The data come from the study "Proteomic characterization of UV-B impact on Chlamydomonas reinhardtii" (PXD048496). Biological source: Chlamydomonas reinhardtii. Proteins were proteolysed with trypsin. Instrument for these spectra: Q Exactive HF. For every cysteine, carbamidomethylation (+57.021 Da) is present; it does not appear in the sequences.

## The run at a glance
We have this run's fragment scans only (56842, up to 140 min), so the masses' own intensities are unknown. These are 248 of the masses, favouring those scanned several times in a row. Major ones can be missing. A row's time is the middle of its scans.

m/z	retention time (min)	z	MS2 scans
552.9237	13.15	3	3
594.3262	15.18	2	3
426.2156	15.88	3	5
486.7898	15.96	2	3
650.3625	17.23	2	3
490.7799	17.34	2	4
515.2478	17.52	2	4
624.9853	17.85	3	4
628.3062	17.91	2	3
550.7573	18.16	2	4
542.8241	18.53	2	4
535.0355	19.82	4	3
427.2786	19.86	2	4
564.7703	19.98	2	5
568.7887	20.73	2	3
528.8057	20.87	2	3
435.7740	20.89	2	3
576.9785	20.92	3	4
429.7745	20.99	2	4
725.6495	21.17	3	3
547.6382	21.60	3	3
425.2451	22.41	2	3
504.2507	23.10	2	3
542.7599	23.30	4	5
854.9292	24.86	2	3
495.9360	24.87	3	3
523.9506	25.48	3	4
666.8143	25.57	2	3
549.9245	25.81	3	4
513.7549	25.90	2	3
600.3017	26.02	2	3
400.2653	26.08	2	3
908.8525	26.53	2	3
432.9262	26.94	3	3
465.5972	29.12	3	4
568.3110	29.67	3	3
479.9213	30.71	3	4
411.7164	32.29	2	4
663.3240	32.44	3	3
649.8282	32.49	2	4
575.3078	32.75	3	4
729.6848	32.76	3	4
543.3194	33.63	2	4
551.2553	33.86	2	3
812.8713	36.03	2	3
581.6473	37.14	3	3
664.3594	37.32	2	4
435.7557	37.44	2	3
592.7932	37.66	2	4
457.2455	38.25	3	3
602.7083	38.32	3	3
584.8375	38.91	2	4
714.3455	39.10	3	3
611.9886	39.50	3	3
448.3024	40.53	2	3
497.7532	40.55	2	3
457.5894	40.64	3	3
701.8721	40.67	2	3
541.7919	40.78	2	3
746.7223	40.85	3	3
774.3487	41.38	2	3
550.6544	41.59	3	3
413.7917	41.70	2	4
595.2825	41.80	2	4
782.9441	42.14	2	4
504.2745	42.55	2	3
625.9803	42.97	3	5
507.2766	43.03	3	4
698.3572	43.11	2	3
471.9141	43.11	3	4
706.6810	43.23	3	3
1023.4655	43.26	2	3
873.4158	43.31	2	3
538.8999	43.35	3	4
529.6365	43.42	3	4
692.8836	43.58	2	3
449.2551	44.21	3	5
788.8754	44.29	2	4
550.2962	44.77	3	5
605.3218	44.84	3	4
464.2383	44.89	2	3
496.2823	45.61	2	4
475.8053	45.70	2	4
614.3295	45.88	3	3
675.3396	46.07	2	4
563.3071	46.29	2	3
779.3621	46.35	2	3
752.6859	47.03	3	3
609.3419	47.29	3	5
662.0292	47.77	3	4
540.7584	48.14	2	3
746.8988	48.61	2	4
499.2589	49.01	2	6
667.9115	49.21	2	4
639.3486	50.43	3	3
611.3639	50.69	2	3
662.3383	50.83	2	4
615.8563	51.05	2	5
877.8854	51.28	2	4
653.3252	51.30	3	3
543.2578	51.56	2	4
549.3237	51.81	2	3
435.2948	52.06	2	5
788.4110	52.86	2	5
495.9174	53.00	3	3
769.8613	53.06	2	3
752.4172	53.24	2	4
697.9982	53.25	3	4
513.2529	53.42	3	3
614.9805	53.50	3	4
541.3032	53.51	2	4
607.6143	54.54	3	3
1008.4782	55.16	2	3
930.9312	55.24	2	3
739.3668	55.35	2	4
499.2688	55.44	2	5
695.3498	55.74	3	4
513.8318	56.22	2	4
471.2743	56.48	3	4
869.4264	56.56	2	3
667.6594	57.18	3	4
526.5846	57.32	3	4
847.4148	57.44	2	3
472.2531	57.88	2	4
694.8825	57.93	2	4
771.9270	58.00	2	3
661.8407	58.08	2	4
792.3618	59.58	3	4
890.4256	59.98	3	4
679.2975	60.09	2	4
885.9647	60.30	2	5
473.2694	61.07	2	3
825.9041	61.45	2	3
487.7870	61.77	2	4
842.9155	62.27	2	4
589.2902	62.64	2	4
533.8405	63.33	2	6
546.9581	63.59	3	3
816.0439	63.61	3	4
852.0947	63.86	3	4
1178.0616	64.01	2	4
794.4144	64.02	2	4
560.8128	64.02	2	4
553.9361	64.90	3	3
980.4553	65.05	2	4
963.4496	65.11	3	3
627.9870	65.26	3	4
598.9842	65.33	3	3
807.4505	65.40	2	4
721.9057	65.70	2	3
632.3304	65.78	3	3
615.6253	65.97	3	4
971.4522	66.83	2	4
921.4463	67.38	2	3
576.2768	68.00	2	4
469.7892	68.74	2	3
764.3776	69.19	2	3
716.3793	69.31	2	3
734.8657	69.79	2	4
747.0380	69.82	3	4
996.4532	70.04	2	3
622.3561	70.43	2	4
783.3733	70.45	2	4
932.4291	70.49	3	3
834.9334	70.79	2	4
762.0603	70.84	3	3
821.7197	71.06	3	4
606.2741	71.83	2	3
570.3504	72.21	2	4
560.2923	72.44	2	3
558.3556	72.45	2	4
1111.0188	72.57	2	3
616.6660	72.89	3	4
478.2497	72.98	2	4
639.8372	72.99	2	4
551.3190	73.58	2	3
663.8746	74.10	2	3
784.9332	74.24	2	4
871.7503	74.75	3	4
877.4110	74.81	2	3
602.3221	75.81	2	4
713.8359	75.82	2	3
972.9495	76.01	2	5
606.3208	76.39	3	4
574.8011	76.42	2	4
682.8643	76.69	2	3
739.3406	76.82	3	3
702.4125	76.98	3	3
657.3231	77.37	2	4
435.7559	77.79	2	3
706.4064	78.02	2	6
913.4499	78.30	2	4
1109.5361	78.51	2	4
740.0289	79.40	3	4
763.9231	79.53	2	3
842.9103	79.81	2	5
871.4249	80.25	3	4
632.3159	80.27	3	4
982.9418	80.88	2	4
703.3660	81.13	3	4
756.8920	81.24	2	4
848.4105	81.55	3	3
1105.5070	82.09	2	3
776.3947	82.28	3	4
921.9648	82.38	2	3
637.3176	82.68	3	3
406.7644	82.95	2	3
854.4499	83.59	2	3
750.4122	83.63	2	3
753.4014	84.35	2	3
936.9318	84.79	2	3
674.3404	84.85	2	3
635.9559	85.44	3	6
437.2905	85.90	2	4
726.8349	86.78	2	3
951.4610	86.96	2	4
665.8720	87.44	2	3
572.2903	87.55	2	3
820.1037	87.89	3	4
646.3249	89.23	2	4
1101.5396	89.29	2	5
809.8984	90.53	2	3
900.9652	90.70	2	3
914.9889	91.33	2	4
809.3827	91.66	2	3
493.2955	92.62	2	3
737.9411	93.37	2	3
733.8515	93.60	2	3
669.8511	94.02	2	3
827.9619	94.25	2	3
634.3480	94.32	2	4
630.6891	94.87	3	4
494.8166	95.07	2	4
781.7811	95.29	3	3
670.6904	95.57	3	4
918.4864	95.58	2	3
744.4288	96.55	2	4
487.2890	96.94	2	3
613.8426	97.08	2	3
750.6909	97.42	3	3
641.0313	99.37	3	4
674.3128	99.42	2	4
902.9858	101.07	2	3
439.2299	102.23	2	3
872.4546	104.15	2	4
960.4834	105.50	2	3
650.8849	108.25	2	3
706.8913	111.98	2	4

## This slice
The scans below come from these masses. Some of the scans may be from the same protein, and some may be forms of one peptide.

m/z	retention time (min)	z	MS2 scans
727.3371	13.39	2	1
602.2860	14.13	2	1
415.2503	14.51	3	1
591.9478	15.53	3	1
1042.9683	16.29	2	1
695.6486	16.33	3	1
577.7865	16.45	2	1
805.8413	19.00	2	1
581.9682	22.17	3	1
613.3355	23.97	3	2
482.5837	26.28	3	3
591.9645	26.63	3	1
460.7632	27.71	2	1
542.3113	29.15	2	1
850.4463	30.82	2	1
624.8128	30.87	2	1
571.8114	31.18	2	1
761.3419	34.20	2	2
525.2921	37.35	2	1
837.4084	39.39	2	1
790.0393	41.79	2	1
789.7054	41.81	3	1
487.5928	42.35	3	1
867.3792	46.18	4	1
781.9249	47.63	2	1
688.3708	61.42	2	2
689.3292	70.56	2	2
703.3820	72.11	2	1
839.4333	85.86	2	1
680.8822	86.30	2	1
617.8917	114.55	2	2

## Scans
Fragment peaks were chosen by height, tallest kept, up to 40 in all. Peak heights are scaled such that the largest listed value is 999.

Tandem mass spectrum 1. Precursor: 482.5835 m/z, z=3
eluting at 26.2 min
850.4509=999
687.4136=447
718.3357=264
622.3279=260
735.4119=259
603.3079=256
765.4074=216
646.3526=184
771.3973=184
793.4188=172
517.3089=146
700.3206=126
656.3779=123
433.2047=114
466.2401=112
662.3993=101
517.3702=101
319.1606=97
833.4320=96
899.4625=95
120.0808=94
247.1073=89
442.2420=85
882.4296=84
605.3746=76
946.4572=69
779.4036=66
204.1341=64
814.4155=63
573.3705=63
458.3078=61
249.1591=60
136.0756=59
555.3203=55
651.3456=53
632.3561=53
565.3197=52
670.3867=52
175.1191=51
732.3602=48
Best match: SLQAFQDTLSAHK
ID confidence: 0.90
Peak assignments: 120.0808 F immonium, 442.2420 y4, 555.3203 y5, 656.3779 y6, 771.3973 y7, 882.4296 y8-NH3, 899.4625 y8

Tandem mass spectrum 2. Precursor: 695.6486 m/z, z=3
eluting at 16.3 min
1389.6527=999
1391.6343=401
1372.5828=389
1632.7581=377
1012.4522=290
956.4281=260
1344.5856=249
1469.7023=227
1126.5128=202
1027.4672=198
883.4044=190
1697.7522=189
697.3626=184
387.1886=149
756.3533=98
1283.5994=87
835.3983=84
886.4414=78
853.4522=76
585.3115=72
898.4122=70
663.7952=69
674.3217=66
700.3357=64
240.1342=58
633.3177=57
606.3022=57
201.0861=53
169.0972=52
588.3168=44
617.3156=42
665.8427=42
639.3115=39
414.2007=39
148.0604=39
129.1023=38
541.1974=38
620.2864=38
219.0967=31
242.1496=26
Best match: GSKPAAEDAEAEAAAEEAPAAE
ID confidence: 0.90
Peak assignments: 148.0604 y1, 201.0861 y2-H2O, 219.0967 y2, 387.1886 y4, 414.2007 b9^2, 756.3533 b8, 898.4122 b19^2, 956.4281 b10, 1027.4672 b11

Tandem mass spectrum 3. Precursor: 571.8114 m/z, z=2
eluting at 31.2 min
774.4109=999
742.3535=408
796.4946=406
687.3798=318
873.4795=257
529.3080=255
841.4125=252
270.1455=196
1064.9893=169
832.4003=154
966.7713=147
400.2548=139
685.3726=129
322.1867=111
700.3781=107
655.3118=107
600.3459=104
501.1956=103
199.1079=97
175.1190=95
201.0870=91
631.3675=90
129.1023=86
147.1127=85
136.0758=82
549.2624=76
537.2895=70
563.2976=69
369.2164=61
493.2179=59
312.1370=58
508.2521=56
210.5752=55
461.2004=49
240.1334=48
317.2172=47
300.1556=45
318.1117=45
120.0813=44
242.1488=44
Best match: (+27.99)-VAAVSSAPLSGR
ID confidence: 0.85
Peak assignments: 175.1190 y1, 199.1079 b2, 242.1488 a3, 270.1455 b3, 369.2164 b4, 529.3080 y5, 563.2976 precursor-NH3^2, 600.3459 y6, 687.3798 y7, 774.4109 y8, 873.4795 y9

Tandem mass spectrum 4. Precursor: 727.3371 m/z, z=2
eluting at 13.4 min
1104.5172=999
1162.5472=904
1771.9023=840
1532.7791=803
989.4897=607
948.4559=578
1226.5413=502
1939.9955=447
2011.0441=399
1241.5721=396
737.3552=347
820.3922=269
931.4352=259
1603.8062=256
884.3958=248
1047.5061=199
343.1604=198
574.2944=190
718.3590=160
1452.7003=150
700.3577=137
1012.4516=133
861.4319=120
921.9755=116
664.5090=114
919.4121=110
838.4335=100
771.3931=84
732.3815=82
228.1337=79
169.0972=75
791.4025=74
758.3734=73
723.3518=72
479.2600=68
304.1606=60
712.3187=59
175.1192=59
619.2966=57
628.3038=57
Best match: VQDVQM(+15.99)YGEVNR
ID confidence: 0.99
Peak assignments: 175.1192 y1, 228.1337 b2, 343.1604 b3, 574.2944 y5, 737.3552 y6, 820.3922 y7-CH4SO, 884.3958 y7, 948.4559 y8-CH4SO, 1012.4516 y8, 1162.5472 y10-CH4SO, 1226.5413 y10
Likely interfering peptide: APAPAPAAPTGPSSPTPGPRPER [z=3] - 169.0972 b2, 304.1606 y2, 1532.7791 y15, 1603.8062 y16, 1771.9023 y18, 1939.9955 y20, 2011.0441 y21

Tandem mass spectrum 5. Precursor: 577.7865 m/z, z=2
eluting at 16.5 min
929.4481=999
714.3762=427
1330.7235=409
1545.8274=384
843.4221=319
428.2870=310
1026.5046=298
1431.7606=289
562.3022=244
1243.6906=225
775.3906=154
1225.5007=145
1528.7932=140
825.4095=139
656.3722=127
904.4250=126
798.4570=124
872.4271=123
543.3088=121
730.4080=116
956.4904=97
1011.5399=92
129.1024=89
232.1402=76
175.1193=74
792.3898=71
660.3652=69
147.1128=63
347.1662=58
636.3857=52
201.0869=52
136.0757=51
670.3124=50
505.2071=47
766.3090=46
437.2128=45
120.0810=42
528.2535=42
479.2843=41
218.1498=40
Best match: (+27.99)-APGGPTSGGGRGR
ID confidence: 0.20
Next best: APGGPT(+27.99)SGGGRGR (0.10); APGGPTS(+27.99)GGGRGR (0.10)
Peak assignments under the best match: 175.1193 y1, 232.1402 y2

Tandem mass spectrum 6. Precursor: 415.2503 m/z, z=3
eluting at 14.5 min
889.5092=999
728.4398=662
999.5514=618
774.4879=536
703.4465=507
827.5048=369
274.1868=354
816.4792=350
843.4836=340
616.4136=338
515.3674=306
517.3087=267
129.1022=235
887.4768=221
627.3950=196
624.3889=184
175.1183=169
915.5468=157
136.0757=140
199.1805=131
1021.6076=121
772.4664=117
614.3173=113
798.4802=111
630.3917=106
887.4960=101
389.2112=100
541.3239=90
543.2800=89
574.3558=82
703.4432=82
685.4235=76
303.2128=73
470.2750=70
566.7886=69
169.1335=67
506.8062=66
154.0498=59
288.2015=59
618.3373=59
Best match: ILQDASTVIKR
ID confidence: 0.99
Peak assignments: 175.1183 y1, 199.1805 a2, 303.2128 y2, 515.3674 y4, 616.4136 y5, 685.4235 y6-H2O, 703.4465 y6, 774.4879 y7, 889.5092 y8, 999.5514 y9-H2O

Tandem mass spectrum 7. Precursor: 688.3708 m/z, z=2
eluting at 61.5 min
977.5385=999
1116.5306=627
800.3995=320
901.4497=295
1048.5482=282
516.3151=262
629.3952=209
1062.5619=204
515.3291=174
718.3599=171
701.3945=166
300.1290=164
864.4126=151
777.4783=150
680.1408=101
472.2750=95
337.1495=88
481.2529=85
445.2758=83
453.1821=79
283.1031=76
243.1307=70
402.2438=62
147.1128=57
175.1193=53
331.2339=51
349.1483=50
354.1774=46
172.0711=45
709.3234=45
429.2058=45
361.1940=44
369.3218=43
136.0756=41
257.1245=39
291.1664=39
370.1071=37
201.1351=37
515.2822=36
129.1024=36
Best match: GNQVSNFLANAIK
ID confidence: 0.99
Peak assignments: 129.1024 y1-H2O, 147.1128 y1, 172.0711 b2, 257.1245 ANA internal, 283.1031 b3-NH3, 300.1290 b3, 331.2339 y3, 349.1483 SNF internal, 429.2058 NQVS internal, 445.2758 y4, 516.3151 y5, 629.3952 y6, 977.5385 y9, 1116.5306 b11

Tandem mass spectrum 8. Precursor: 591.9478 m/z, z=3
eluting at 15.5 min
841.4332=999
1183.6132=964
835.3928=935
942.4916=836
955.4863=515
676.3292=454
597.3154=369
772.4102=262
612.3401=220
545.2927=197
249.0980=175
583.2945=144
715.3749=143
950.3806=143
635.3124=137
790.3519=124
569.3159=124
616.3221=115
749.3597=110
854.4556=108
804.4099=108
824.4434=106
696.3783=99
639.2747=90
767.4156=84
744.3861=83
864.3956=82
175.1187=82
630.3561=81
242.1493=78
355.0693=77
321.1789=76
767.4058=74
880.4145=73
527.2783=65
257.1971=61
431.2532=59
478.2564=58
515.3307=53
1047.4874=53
Best match: ALHAGFVQCDEDVNAK
ID confidence: 0.90
Peak assignments: 431.2532 y4, 569.3159 a6, 597.3154 b6, 696.3783 b7, 790.3519 y7, 824.4434 b8, 950.3806 y8

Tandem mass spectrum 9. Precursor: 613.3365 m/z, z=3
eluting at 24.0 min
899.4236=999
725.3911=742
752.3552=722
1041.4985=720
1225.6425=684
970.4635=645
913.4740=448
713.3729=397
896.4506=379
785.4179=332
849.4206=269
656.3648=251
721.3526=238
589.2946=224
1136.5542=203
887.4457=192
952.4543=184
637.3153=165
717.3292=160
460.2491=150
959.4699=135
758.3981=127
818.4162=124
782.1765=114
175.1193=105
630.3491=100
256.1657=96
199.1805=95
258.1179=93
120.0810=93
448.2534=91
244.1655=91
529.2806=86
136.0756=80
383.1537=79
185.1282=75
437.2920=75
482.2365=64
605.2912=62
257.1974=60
Best match: LLGLPAHGPAADPQQQPK
ID confidence: 0.75
Peak assignments: 199.1805 a2, 244.1655 y2, 637.3153 y12^2, 721.3526 y14^2, 725.3911 y6, 1136.5542 y11
Likely interfering peptide: LAAAFYETPSR [z=2] - 175.1193 y1, 185.1282 b2, 256.1657 b3, 460.2491 y4, 589.2946 y5, 752.3552 y6, 899.4236 y7, 970.4635 y8, 1041.4985 y9

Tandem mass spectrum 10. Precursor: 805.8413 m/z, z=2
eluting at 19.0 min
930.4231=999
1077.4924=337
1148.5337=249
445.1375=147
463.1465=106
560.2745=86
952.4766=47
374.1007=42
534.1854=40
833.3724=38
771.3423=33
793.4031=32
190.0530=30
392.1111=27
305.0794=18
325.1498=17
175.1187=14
Best match: (+42.01)-M(+15.99)DSAAFPSADEQQR
ID confidence: 0.99
Peak assignments: 175.1187 y1, 190.0530 b1, 305.0794 b2, 374.1007 b3-H2O, 392.1111 b3, 445.1375 b4-H2O, 463.1465 b4, 534.1854 b5, 560.2745 y4, 833.3724 y7, 930.4231 y8, 1077.4924 y9, 1148.5337 y10

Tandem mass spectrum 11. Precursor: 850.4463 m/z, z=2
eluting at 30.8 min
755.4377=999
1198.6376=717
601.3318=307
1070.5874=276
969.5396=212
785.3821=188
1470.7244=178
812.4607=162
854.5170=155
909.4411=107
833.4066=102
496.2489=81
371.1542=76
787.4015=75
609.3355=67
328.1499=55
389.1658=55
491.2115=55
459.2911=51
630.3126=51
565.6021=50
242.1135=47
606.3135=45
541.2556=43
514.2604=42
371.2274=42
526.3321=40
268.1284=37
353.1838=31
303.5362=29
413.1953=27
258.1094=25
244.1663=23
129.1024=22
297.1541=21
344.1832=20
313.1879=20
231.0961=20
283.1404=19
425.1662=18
Best match: SATELGATDVPGAAAQLK
ID confidence: 0.90
Peak assignments: 129.1024 y1-H2O, 231.0961 TE internal, 242.1135 b3-H2O, 297.1541 PGAA internal, 313.1879 AQL internal, 344.1832 TEL internal, 371.1542 b4-H2O, 371.2274 y3-NH3, 389.1658 b4, 459.2911 y4, 496.2489 PGAAAQ internal, 541.2556 b6-H2O, 630.3126 b7, 755.4377 y8, 854.5170 y9, 969.5396 y10, 1070.5874 y11, 1198.6376 y13

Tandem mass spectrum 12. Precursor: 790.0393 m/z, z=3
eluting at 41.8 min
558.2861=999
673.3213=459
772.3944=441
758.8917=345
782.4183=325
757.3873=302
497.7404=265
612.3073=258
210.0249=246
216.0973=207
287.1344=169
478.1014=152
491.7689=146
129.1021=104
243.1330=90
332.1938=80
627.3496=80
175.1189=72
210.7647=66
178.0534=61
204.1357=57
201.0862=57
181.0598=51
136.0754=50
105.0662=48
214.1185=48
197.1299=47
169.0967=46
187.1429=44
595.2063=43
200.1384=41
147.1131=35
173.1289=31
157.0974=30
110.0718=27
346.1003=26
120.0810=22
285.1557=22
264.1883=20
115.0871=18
Best match: SQAELDAELEGYM(+15.99)LKDPEQGK with an M+1 precursor
ID confidence: 0.90
Peak assignments: 129.1021 y1-H2O, 136.0754 Y immonium, 147.1131 y1, 204.1357 y2, 216.0973 b2, 287.1344 b3, 332.1938 y3, 558.2861 y5, 673.3213 y6

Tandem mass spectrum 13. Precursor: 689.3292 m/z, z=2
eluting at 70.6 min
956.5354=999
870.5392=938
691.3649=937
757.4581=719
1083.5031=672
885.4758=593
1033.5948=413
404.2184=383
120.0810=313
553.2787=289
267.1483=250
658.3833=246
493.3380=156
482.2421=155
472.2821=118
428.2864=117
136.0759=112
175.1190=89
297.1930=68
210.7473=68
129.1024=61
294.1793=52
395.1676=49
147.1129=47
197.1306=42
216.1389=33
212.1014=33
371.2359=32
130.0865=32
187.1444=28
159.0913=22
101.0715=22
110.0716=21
Best match: FFSSENLAGMFK
ID confidence: 0.90
Peak assignments: 120.0810 F immonium, 129.1024 y1-H2O, 130.0865 y1-NH3, 147.1129 y1, 267.1483 a2, 294.1793 y2, 482.2421 y4, 553.2787 y5, 1083.5031 y10

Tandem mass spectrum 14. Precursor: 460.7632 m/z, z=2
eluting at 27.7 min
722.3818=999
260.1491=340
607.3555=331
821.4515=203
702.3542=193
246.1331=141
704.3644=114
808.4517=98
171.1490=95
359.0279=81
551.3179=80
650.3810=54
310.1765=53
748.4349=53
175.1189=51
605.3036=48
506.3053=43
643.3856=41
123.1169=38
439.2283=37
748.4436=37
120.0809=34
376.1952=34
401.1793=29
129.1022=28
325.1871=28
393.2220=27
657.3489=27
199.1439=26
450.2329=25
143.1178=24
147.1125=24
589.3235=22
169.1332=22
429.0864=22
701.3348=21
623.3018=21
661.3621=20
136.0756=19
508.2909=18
Best match: VVDTLFAR
ID confidence: 0.99
Peak assignments: 120.0809 F immonium, 171.1490 a2, 175.1189 y1, 199.1439 b2, 376.1952 y3-NH3, 393.2220 y3, 506.3053 y4, 607.3555 y5, 722.3818 y6, 821.4515 y7

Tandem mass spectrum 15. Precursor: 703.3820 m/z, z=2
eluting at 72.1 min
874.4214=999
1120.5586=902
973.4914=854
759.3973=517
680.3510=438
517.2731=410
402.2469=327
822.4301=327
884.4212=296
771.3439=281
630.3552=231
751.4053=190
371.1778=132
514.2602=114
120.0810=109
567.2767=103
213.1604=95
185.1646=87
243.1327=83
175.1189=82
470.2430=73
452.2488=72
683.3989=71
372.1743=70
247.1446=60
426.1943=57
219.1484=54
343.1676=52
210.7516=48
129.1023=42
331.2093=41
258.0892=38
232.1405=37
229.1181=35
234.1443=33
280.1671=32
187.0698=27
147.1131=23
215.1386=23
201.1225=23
Best match: VLEELAAIDAFSK
ID confidence: 0.99
Peak assignments: 120.0810 F immonium, 129.1023 y1-H2O, 147.1131 y1, 185.1646 a2, 213.1604 b2, 234.1443 y2, 452.2488 y4, 567.2767 y5, 680.3510 y6, 751.4053 y7, 822.4301 y8

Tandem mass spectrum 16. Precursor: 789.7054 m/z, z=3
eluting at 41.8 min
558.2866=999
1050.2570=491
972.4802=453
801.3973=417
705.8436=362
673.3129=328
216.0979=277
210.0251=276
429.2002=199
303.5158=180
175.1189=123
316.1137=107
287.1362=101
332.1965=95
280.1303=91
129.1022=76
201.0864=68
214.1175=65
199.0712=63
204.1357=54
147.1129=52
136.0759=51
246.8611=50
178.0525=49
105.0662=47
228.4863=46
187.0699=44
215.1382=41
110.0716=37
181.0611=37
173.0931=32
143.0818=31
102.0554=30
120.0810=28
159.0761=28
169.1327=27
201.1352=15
Best match: SQAELDAELEGYM(+15.99)LKDPEQGK
ID confidence: 0.90
Peak assignments: 102.0554 E immonium, 129.1022 y1-H2O, 136.0759 Y immonium, 147.1129 y1, 159.0761 DA-CO internal, 173.0931 AE-CO internal, 187.0699 DA internal, 199.0712 b2-NH3, 201.0864 AE internal, 204.1357 y2, 216.0979 b2, 287.1362 b3, 316.1137 DAE internal, 332.1965 y3, 429.2002 AELD internal, 558.2866 y5, 673.3129 y6, 705.8436 y12^2, 801.3973 y7

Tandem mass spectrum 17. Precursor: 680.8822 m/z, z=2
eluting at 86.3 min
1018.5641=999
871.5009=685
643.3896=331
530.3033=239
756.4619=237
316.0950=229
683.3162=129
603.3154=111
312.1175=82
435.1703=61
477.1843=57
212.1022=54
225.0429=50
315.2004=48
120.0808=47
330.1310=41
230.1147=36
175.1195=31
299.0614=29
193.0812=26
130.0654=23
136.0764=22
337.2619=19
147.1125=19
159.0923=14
Best match: ATGLFDIIGGLQR
ID confidence: 0.99
Peak assignments: 120.0808 F immonium, 175.1195 y1, 212.1022 b3-H2O, 230.1147 b3, 530.3033 y5, 643.3896 y6, 756.4619 y7, 871.5009 y8, 1018.5641 y9

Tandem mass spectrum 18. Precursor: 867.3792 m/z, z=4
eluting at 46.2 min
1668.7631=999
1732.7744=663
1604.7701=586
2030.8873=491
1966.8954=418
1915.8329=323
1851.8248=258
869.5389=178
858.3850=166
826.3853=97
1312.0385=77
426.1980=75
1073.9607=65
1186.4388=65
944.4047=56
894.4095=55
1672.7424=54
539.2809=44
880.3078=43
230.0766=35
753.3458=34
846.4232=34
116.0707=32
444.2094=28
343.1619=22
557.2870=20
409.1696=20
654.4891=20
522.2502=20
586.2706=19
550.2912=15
Best match: not identified

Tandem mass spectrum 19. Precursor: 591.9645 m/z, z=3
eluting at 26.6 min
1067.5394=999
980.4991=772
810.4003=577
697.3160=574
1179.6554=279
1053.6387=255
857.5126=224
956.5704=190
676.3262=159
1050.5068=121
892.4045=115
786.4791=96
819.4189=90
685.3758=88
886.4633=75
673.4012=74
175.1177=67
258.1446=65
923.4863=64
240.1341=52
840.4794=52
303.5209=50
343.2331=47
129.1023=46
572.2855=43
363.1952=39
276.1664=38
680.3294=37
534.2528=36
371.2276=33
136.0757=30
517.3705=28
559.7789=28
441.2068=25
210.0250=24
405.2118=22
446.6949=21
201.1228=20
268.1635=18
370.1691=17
Best match: (+42.01)-M(+15.99)AYTLRSVSSAVSSTR
ID confidence: 0.90
Peak assignments: 136.0757 Y immonium, 175.1177 y1, 240.1341 SAV-H2O internal, 258.1446 SAV internal, 276.1664 y2, 363.1952 y3, 441.2068 b7^2, 534.2528 b9^2, 980.4991 b8, 1050.5068 b9-NH3, 1067.5394 b9

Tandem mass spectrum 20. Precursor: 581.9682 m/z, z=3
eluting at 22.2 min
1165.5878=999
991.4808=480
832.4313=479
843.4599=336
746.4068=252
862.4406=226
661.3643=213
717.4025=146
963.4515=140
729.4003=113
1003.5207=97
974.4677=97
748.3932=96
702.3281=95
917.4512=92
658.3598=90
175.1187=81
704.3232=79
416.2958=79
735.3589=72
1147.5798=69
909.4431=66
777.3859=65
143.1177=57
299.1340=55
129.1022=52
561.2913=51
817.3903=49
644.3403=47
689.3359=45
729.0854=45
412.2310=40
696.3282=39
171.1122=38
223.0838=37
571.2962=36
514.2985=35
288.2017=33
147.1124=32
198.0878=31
Best match: SKEEEVVDVAFVHQK
ID confidence: 0.90
Peak assignments: 129.1022 y1-H2O, 147.1124 y1, 412.2310 y3, 658.3598 y5, 702.3281 b6, 729.4003 y6, 735.3589 b13^2

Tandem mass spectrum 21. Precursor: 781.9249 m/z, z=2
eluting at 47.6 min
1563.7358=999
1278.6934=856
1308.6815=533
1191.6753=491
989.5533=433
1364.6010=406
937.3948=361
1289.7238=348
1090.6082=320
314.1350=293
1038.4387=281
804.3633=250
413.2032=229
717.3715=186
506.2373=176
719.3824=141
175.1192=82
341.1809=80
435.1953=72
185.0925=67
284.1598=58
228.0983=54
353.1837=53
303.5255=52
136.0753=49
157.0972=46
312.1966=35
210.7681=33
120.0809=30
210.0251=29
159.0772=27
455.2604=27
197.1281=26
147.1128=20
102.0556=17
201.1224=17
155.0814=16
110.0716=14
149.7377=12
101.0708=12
Best match: SPVSTTSLSDSVLLR with an M+1 precursor
ID confidence: 0.85
Peak assignments: 157.0972 a2, 175.1192 y1, 185.0925 b2, 284.1598 b3, 353.1837 b4-H2O, 989.5533 y9, 1090.6082 y10, 1191.6753 y11, 1278.6934 y12

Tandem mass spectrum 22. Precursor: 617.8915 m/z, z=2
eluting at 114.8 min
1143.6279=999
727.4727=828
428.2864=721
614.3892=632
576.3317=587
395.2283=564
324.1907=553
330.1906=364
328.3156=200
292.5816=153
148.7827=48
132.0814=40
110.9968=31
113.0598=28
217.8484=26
Best match: (-17.03)-QLVALLSVPLAK
ID confidence: 0.90
Peak assignments: 324.1907 b3, 395.2283 b4, 428.2864 y4, 614.3892 y6, 727.4727 y7

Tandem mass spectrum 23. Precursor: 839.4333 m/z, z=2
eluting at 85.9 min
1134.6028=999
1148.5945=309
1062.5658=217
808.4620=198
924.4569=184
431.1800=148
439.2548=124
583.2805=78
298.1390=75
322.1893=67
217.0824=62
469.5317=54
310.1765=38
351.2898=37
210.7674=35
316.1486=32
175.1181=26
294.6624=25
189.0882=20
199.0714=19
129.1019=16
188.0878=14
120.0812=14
Best match: DTVDIPIVEIASDYK
ID confidence: 0.99
Peak assignments: 129.1019 y1-H2O, 189.0882 a2, 199.0714 b2-H2O, 217.0824 b2, 298.1390 b3-H2O, 310.1765 y2, 316.1486 b3, 431.1800 b4, 439.2548 DIPI internal, 583.2805 y5, 924.4569 y8, 1134.6028 y10

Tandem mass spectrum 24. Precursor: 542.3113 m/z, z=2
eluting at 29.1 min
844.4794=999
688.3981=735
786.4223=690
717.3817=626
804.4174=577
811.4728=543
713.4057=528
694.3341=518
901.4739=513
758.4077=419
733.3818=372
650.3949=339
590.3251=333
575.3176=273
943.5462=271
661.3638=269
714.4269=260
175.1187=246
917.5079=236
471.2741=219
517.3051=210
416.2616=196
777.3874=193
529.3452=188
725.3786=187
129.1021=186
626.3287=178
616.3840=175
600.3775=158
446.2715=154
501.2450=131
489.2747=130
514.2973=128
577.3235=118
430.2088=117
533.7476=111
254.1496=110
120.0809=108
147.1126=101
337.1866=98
Best match: AAPGVIESLAR
ID confidence: 0.99
Peak assignments: 175.1187 y1, 254.1496 PGV internal, 446.2715 y4, 471.2741 y9^2, 575.3176 y5, 688.3981 y6, 725.3786 b8, 844.4794 y8

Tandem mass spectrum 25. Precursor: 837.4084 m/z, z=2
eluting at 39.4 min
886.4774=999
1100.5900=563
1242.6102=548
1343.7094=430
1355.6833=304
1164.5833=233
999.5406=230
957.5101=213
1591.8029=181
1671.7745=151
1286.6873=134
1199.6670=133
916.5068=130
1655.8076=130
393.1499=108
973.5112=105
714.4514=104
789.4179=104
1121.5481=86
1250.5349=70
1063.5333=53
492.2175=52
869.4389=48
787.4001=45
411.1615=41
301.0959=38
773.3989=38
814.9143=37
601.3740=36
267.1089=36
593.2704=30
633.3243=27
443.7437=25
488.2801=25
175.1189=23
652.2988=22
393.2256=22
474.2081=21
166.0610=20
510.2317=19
Best match: (+27.99)-HTGSVTM(+15.99)SDIIEIAR
ID confidence: 0.90
Peak assignments: 166.0610 b1, 175.1189 y1, 267.1089 b2, 393.1499 b4-H2O, 411.1615 b4, 488.2801 y4, 492.2175 b5-H2O, 510.2317 b5, 593.2704 b6-H2O, 601.3740 y5, 714.4514 y6, 916.5068 y8, 999.5406 y9-CH4SO, 1063.5333 y9, 1100.5900 y10-CH4SO, 1164.5833 y10, 1199.6670 y11-CH4SO, 1286.6873 y12-CH4SO, 1343.7094 y13-CH4SO

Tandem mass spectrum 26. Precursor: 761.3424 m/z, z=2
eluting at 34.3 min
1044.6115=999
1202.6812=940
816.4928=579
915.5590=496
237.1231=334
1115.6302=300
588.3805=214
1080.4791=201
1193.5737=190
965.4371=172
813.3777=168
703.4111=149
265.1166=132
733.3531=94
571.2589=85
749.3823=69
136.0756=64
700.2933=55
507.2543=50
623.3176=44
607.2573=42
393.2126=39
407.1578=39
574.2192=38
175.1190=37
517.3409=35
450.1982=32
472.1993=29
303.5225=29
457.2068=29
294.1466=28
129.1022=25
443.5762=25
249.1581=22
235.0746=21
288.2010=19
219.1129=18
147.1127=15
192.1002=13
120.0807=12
Best match: TYLDTDLENYM(+15.99)K
ID confidence: 0.99
Peak assignments: 129.1022 y1-H2O, 136.0756 Y immonium, 147.1127 y1, 237.1231 a2, 265.1166 b2, 294.1466 y2, 393.2126 y3-CH4SO, 457.2068 y3, 507.2543 y4-CH4SO, 700.2933 y5, 749.3823 y6-CH4SO, 813.3777 y6, 1080.4791 y9-CH4SO
Likely interfering peptide: ATM(+15.99)SAEVLDALTKR [z=2] - 175.1190 y1, 407.1578 b4, 517.3409 y4, 588.3805 y5, 703.4111 y6, 816.4928 y7, 915.5590 y8, 1115.6302 y10

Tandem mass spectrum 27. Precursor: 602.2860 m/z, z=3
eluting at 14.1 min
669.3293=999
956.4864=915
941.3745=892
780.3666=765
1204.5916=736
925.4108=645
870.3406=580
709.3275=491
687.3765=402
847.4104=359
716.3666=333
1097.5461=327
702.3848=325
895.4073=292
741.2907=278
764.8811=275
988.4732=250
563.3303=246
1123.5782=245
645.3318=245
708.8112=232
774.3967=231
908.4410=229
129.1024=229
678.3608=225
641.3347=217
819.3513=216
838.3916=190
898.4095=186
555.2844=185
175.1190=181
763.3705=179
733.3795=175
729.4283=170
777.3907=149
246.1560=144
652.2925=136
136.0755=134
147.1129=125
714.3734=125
Best match: ATREPNPNSCDAVFAR
ID confidence: 0.99
Peak assignments: 175.1190 y1, 246.1560 y2, 555.2844 b5, 563.3303 y5, 641.3347 a6, 652.2925 b6-NH3, 669.3293 b6, 678.3608 y6, 838.3916 y7, 925.4108 y8

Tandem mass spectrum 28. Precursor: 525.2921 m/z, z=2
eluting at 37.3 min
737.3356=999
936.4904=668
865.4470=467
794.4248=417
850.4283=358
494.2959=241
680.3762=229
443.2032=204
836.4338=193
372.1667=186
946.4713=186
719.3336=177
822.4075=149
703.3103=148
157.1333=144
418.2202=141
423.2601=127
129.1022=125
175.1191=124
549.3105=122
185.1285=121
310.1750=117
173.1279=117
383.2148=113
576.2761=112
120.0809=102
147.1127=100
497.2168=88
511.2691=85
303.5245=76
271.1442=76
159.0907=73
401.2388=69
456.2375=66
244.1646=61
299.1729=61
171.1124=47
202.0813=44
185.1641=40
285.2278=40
Best match: LAANWALYK
ID confidence: 0.99
Peak assignments: 129.1022 y1-H2O, 147.1127 y1, 157.1333 a2, 159.0907 W immonium, 185.1285 b2, 310.1750 y2, 372.1667 ANW internal, 423.2601 y3, 443.2032 AANW internal, 494.2959 y4, 680.3762 y5, 794.4248 y6, 865.4470 y7, 936.4904 y8

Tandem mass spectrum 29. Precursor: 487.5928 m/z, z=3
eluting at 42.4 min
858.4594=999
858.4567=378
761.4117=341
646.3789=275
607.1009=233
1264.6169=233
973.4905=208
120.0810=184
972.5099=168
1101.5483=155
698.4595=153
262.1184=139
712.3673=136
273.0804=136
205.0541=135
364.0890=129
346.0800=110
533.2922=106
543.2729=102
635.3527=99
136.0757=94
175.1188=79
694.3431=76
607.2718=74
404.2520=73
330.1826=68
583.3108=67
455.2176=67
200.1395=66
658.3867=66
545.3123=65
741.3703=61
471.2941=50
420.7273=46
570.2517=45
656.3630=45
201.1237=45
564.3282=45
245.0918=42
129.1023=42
Best match: FNILDPDLEKEK
ID confidence: 0.99
Peak assignments: 120.0810 F immonium, 129.1023 y1-H2O, 245.0918 b2-NH3, 262.1184 b2, 404.2520 y3, 420.7273 y7-H2O^2, 455.2176 PDLE internal, 533.2922 y4, 583.3108 PDLEK internal, 646.3789 y5, 761.4117 y6, 858.4567 y7, 973.4905 y8

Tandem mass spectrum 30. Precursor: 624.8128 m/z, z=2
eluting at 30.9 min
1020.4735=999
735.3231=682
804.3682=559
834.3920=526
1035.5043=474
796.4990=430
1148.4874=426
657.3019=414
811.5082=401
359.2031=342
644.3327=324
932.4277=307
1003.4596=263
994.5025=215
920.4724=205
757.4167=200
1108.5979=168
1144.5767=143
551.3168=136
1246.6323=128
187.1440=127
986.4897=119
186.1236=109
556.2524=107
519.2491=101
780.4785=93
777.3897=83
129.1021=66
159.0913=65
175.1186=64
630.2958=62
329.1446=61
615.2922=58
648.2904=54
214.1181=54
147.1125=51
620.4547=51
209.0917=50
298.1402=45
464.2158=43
Best match: NVDYIGLDPSR
ID confidence: 0.99
Peak assignments: 175.1186 y1, 186.1236 a2, 214.1181 b2, 329.1446 b3, 359.2031 y3, 644.3327 y6, 757.4167 y7, 920.4724 y8, 1035.5043 y9

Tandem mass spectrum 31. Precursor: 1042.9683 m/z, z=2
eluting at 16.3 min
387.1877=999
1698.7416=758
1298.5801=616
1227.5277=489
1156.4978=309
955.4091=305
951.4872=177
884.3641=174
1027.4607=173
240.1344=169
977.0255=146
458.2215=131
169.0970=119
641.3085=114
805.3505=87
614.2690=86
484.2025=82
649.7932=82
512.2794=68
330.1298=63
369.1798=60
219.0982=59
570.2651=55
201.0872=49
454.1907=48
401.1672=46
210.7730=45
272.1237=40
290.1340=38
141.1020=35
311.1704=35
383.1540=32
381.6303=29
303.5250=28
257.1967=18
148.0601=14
Same neutral mass as scan 2, at another charge and at about the same time. The peaks in common include that scan's b11, y1, y2 and y4.
Best match: GSKPAAEDAEAEAAAEEAPAAE
ID confidence: 0.90
Peak assignments: 141.1020 PA-CO internal, 148.0601 y1, 169.0970 PA internal, 201.0872 y2-H2O, 219.0982 y2, 240.1344 PAA internal, 272.1237 y3-H2O, 290.1340 y3, 311.1704 APAA internal, 330.1298 EAE internal, 369.1798 y4-H2O, 387.1877 y4, 401.1672 AEAE internal, 458.2215 y5, 484.2025 PAAED internal, 512.2794 b6, 614.2690 b13^2, 649.7932 b14^2, 805.3505 b17-H2O^2, 1027.4607 b11, 1156.4978 b12, 1227.5277 b13, 1298.5801 b14, 1698.7416 b18

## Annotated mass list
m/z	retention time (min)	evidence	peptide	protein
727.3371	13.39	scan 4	VQDVQM(+15.99)YGEVNR	Translation initiation factor eIF2B subunit gamma (A0A2K3DZS7)
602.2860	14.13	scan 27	ATREPNPNSCDAVFAR	Ppc2
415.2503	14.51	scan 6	ILQDASTVIKR	Vacuolar protein sorting-associated protein 35 (A0A2K3E6N4)
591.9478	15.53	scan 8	ALHAGFVQCDEDVNAK	PPM-type phosphatase domain-containing protein (A0A2K3DZC7)
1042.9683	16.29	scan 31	GSKPAAEDAEAEAAAEEAPAAE	Chromatin target of PRMT1 protein C-terminal domain-containing protein (A8HTG7)
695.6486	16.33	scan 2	GSKPAAEDAEAEAAAEEAPAAE	Chromatin target of PRMT1 protein C-terminal domain-containing protein (A8HTG7)
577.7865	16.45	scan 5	(+27.99)-APGGPTSGGGRGR (only a guess)	PPM-type phosphatase domain-containing protein (A0A2K3DZC7), if the peptide is right
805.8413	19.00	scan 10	(+42.01)-M(+15.99)DSAAFPSADEQQR	Vacuolar protein sorting-associated protein 35 (A0A2K3E6N4)
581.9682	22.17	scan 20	SKEEEVVDVAFVHQK	Uncharacterized protein (A0A2K3CTA4)
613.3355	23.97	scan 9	LLGLPAHGPAADPQQQPK (uncertain)	Nucleolar complex protein 2 (A0A2K3DE77), if the peptide is right
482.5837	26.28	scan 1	SLQAFQDTLSAHK	Uncharacterized protein (A8I274)
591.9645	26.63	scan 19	(+42.01)-M(+15.99)AYTLRSVSSAVSSTR	Iron-binding zinc finger CDGSH type domain-containing protein (A8HND3)
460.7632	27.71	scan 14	VVDTLFAR	Uncharacterized protein (A8I274)
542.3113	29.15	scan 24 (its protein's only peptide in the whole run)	AAPGVIESLAR	Uncharacterized protein (A0A2K3DEV3) (rests on one peptide)
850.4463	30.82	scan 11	SATELGATDVPGAAAQLK	Uncharacterized protein (A8I274)
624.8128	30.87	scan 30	NVDYIGLDPSR	Translation initiation factor eIF2B subunit gamma (A0A2K3DZS7)
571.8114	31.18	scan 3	(+27.99)-VAAVSSAPLSGR	Catalase (A8J537)
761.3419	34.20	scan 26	TYLDTDLENYM(+15.99)K	Chromatin target of PRMT1 protein C-terminal domain-containing protein (A8HTG7)
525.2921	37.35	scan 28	LAANWALYK	Ppc2
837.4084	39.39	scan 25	(+27.99)-HTGSVTM(+15.99)SDIIEIAR	RPL12
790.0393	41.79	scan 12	SQAELDAELEGYM(+15.99)LKDPEQGK with an M+1 precursor	Chromatin target of PRMT1 protein C-terminal domain-containing protein (A8HTG7)
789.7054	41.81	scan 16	SQAELDAELEGYM(+15.99)LKDPEQGK	Chromatin target of PRMT1 protein C-terminal domain-containing protein (A8HTG7)
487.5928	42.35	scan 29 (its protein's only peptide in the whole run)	FNILDPDLEKEK	Uncharacterized protein (A8IDY8) (rests on one peptide)
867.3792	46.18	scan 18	unknown	-
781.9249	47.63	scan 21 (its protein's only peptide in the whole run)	SPVSTTSLSDSVLLR with an M+1 precursor	Phytanoyl-CoA dioxygenase (A0A2K3DJ17) (rests on one peptide)
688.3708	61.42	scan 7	GNQVSNFLANAIK	Uncharacterized protein (A8J2X8)
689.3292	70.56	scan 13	FFSSENLAGMFK	Uncharacterized protein (A8J2X8)
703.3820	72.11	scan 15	VLEELAAIDAFSK	Vacuolar protein sorting-associated protein 35 (A0A2K3E6N4)
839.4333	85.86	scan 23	DTVDIPIVEIASDYK	Uncharacterized protein (A0A2K3CTA4)
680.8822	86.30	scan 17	ATGLFDIIGGLQR	Vacuolar protein sorting-associated protein 35 (A0A2K3E6N4)
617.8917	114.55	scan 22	(-17.03)-QLVALLSVPLAK	Vacuolar protein sorting-associated protein 35 (A0A2K3E6N4)

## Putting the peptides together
- Scans 1, 11 and 14: 3 peptides of Uncharacterized protein (CHLRE_02g097650v5, A8I274). These scans cover residues 11-28, 296-308 and 408-415 of its 421 residues.
- Scans 2, 12, 16, 26 and 31: 3 peptides of Chromatin target of PRMT1 protein C-terminal domain-containing protein (CHLRE_13g577900v5, A8HTG7). These scans cover residues 105-137 and 140-161 of its 161 residues.
- Scans 4 and 30: 2 peptides of Translation initiation factor eIF2B subunit gamma (CHLRE_03g207825v5, A0A2K3DZS7). These scans cover residues 163-173 and 363-374 of its 518 residues.
- Scans 6, 10, 15, 17 and 22: 5 peptides of Vacuolar protein sorting-associated protein 35 (CHLRE_01g029650v5, A0A2K3E6N4). These scans cover residues 1-25, 325-337, 406-417 and 736-748 of its 933 residues.
- Scans 7 and 13: 2 peptides of Uncharacterized protein (CHLRE_03g146167v5, A8J2X8). These scans cover residues 110-122 and 209-220 of its 223 residues.
- Scans 20 and 23: 2 peptides of Uncharacterized protein (CHLRE_16g657550v5, A0A2K3CTA4). These scans cover residues 321-335 and 552-566 of its 588 residues.
- Scans 27 and 28: 2 peptides of Phosphoenolpyruvate carboxylase 2 (Ppc2, Q6R2V6). These scans cover residues 114-129 and 891-899 of its 1221 residues.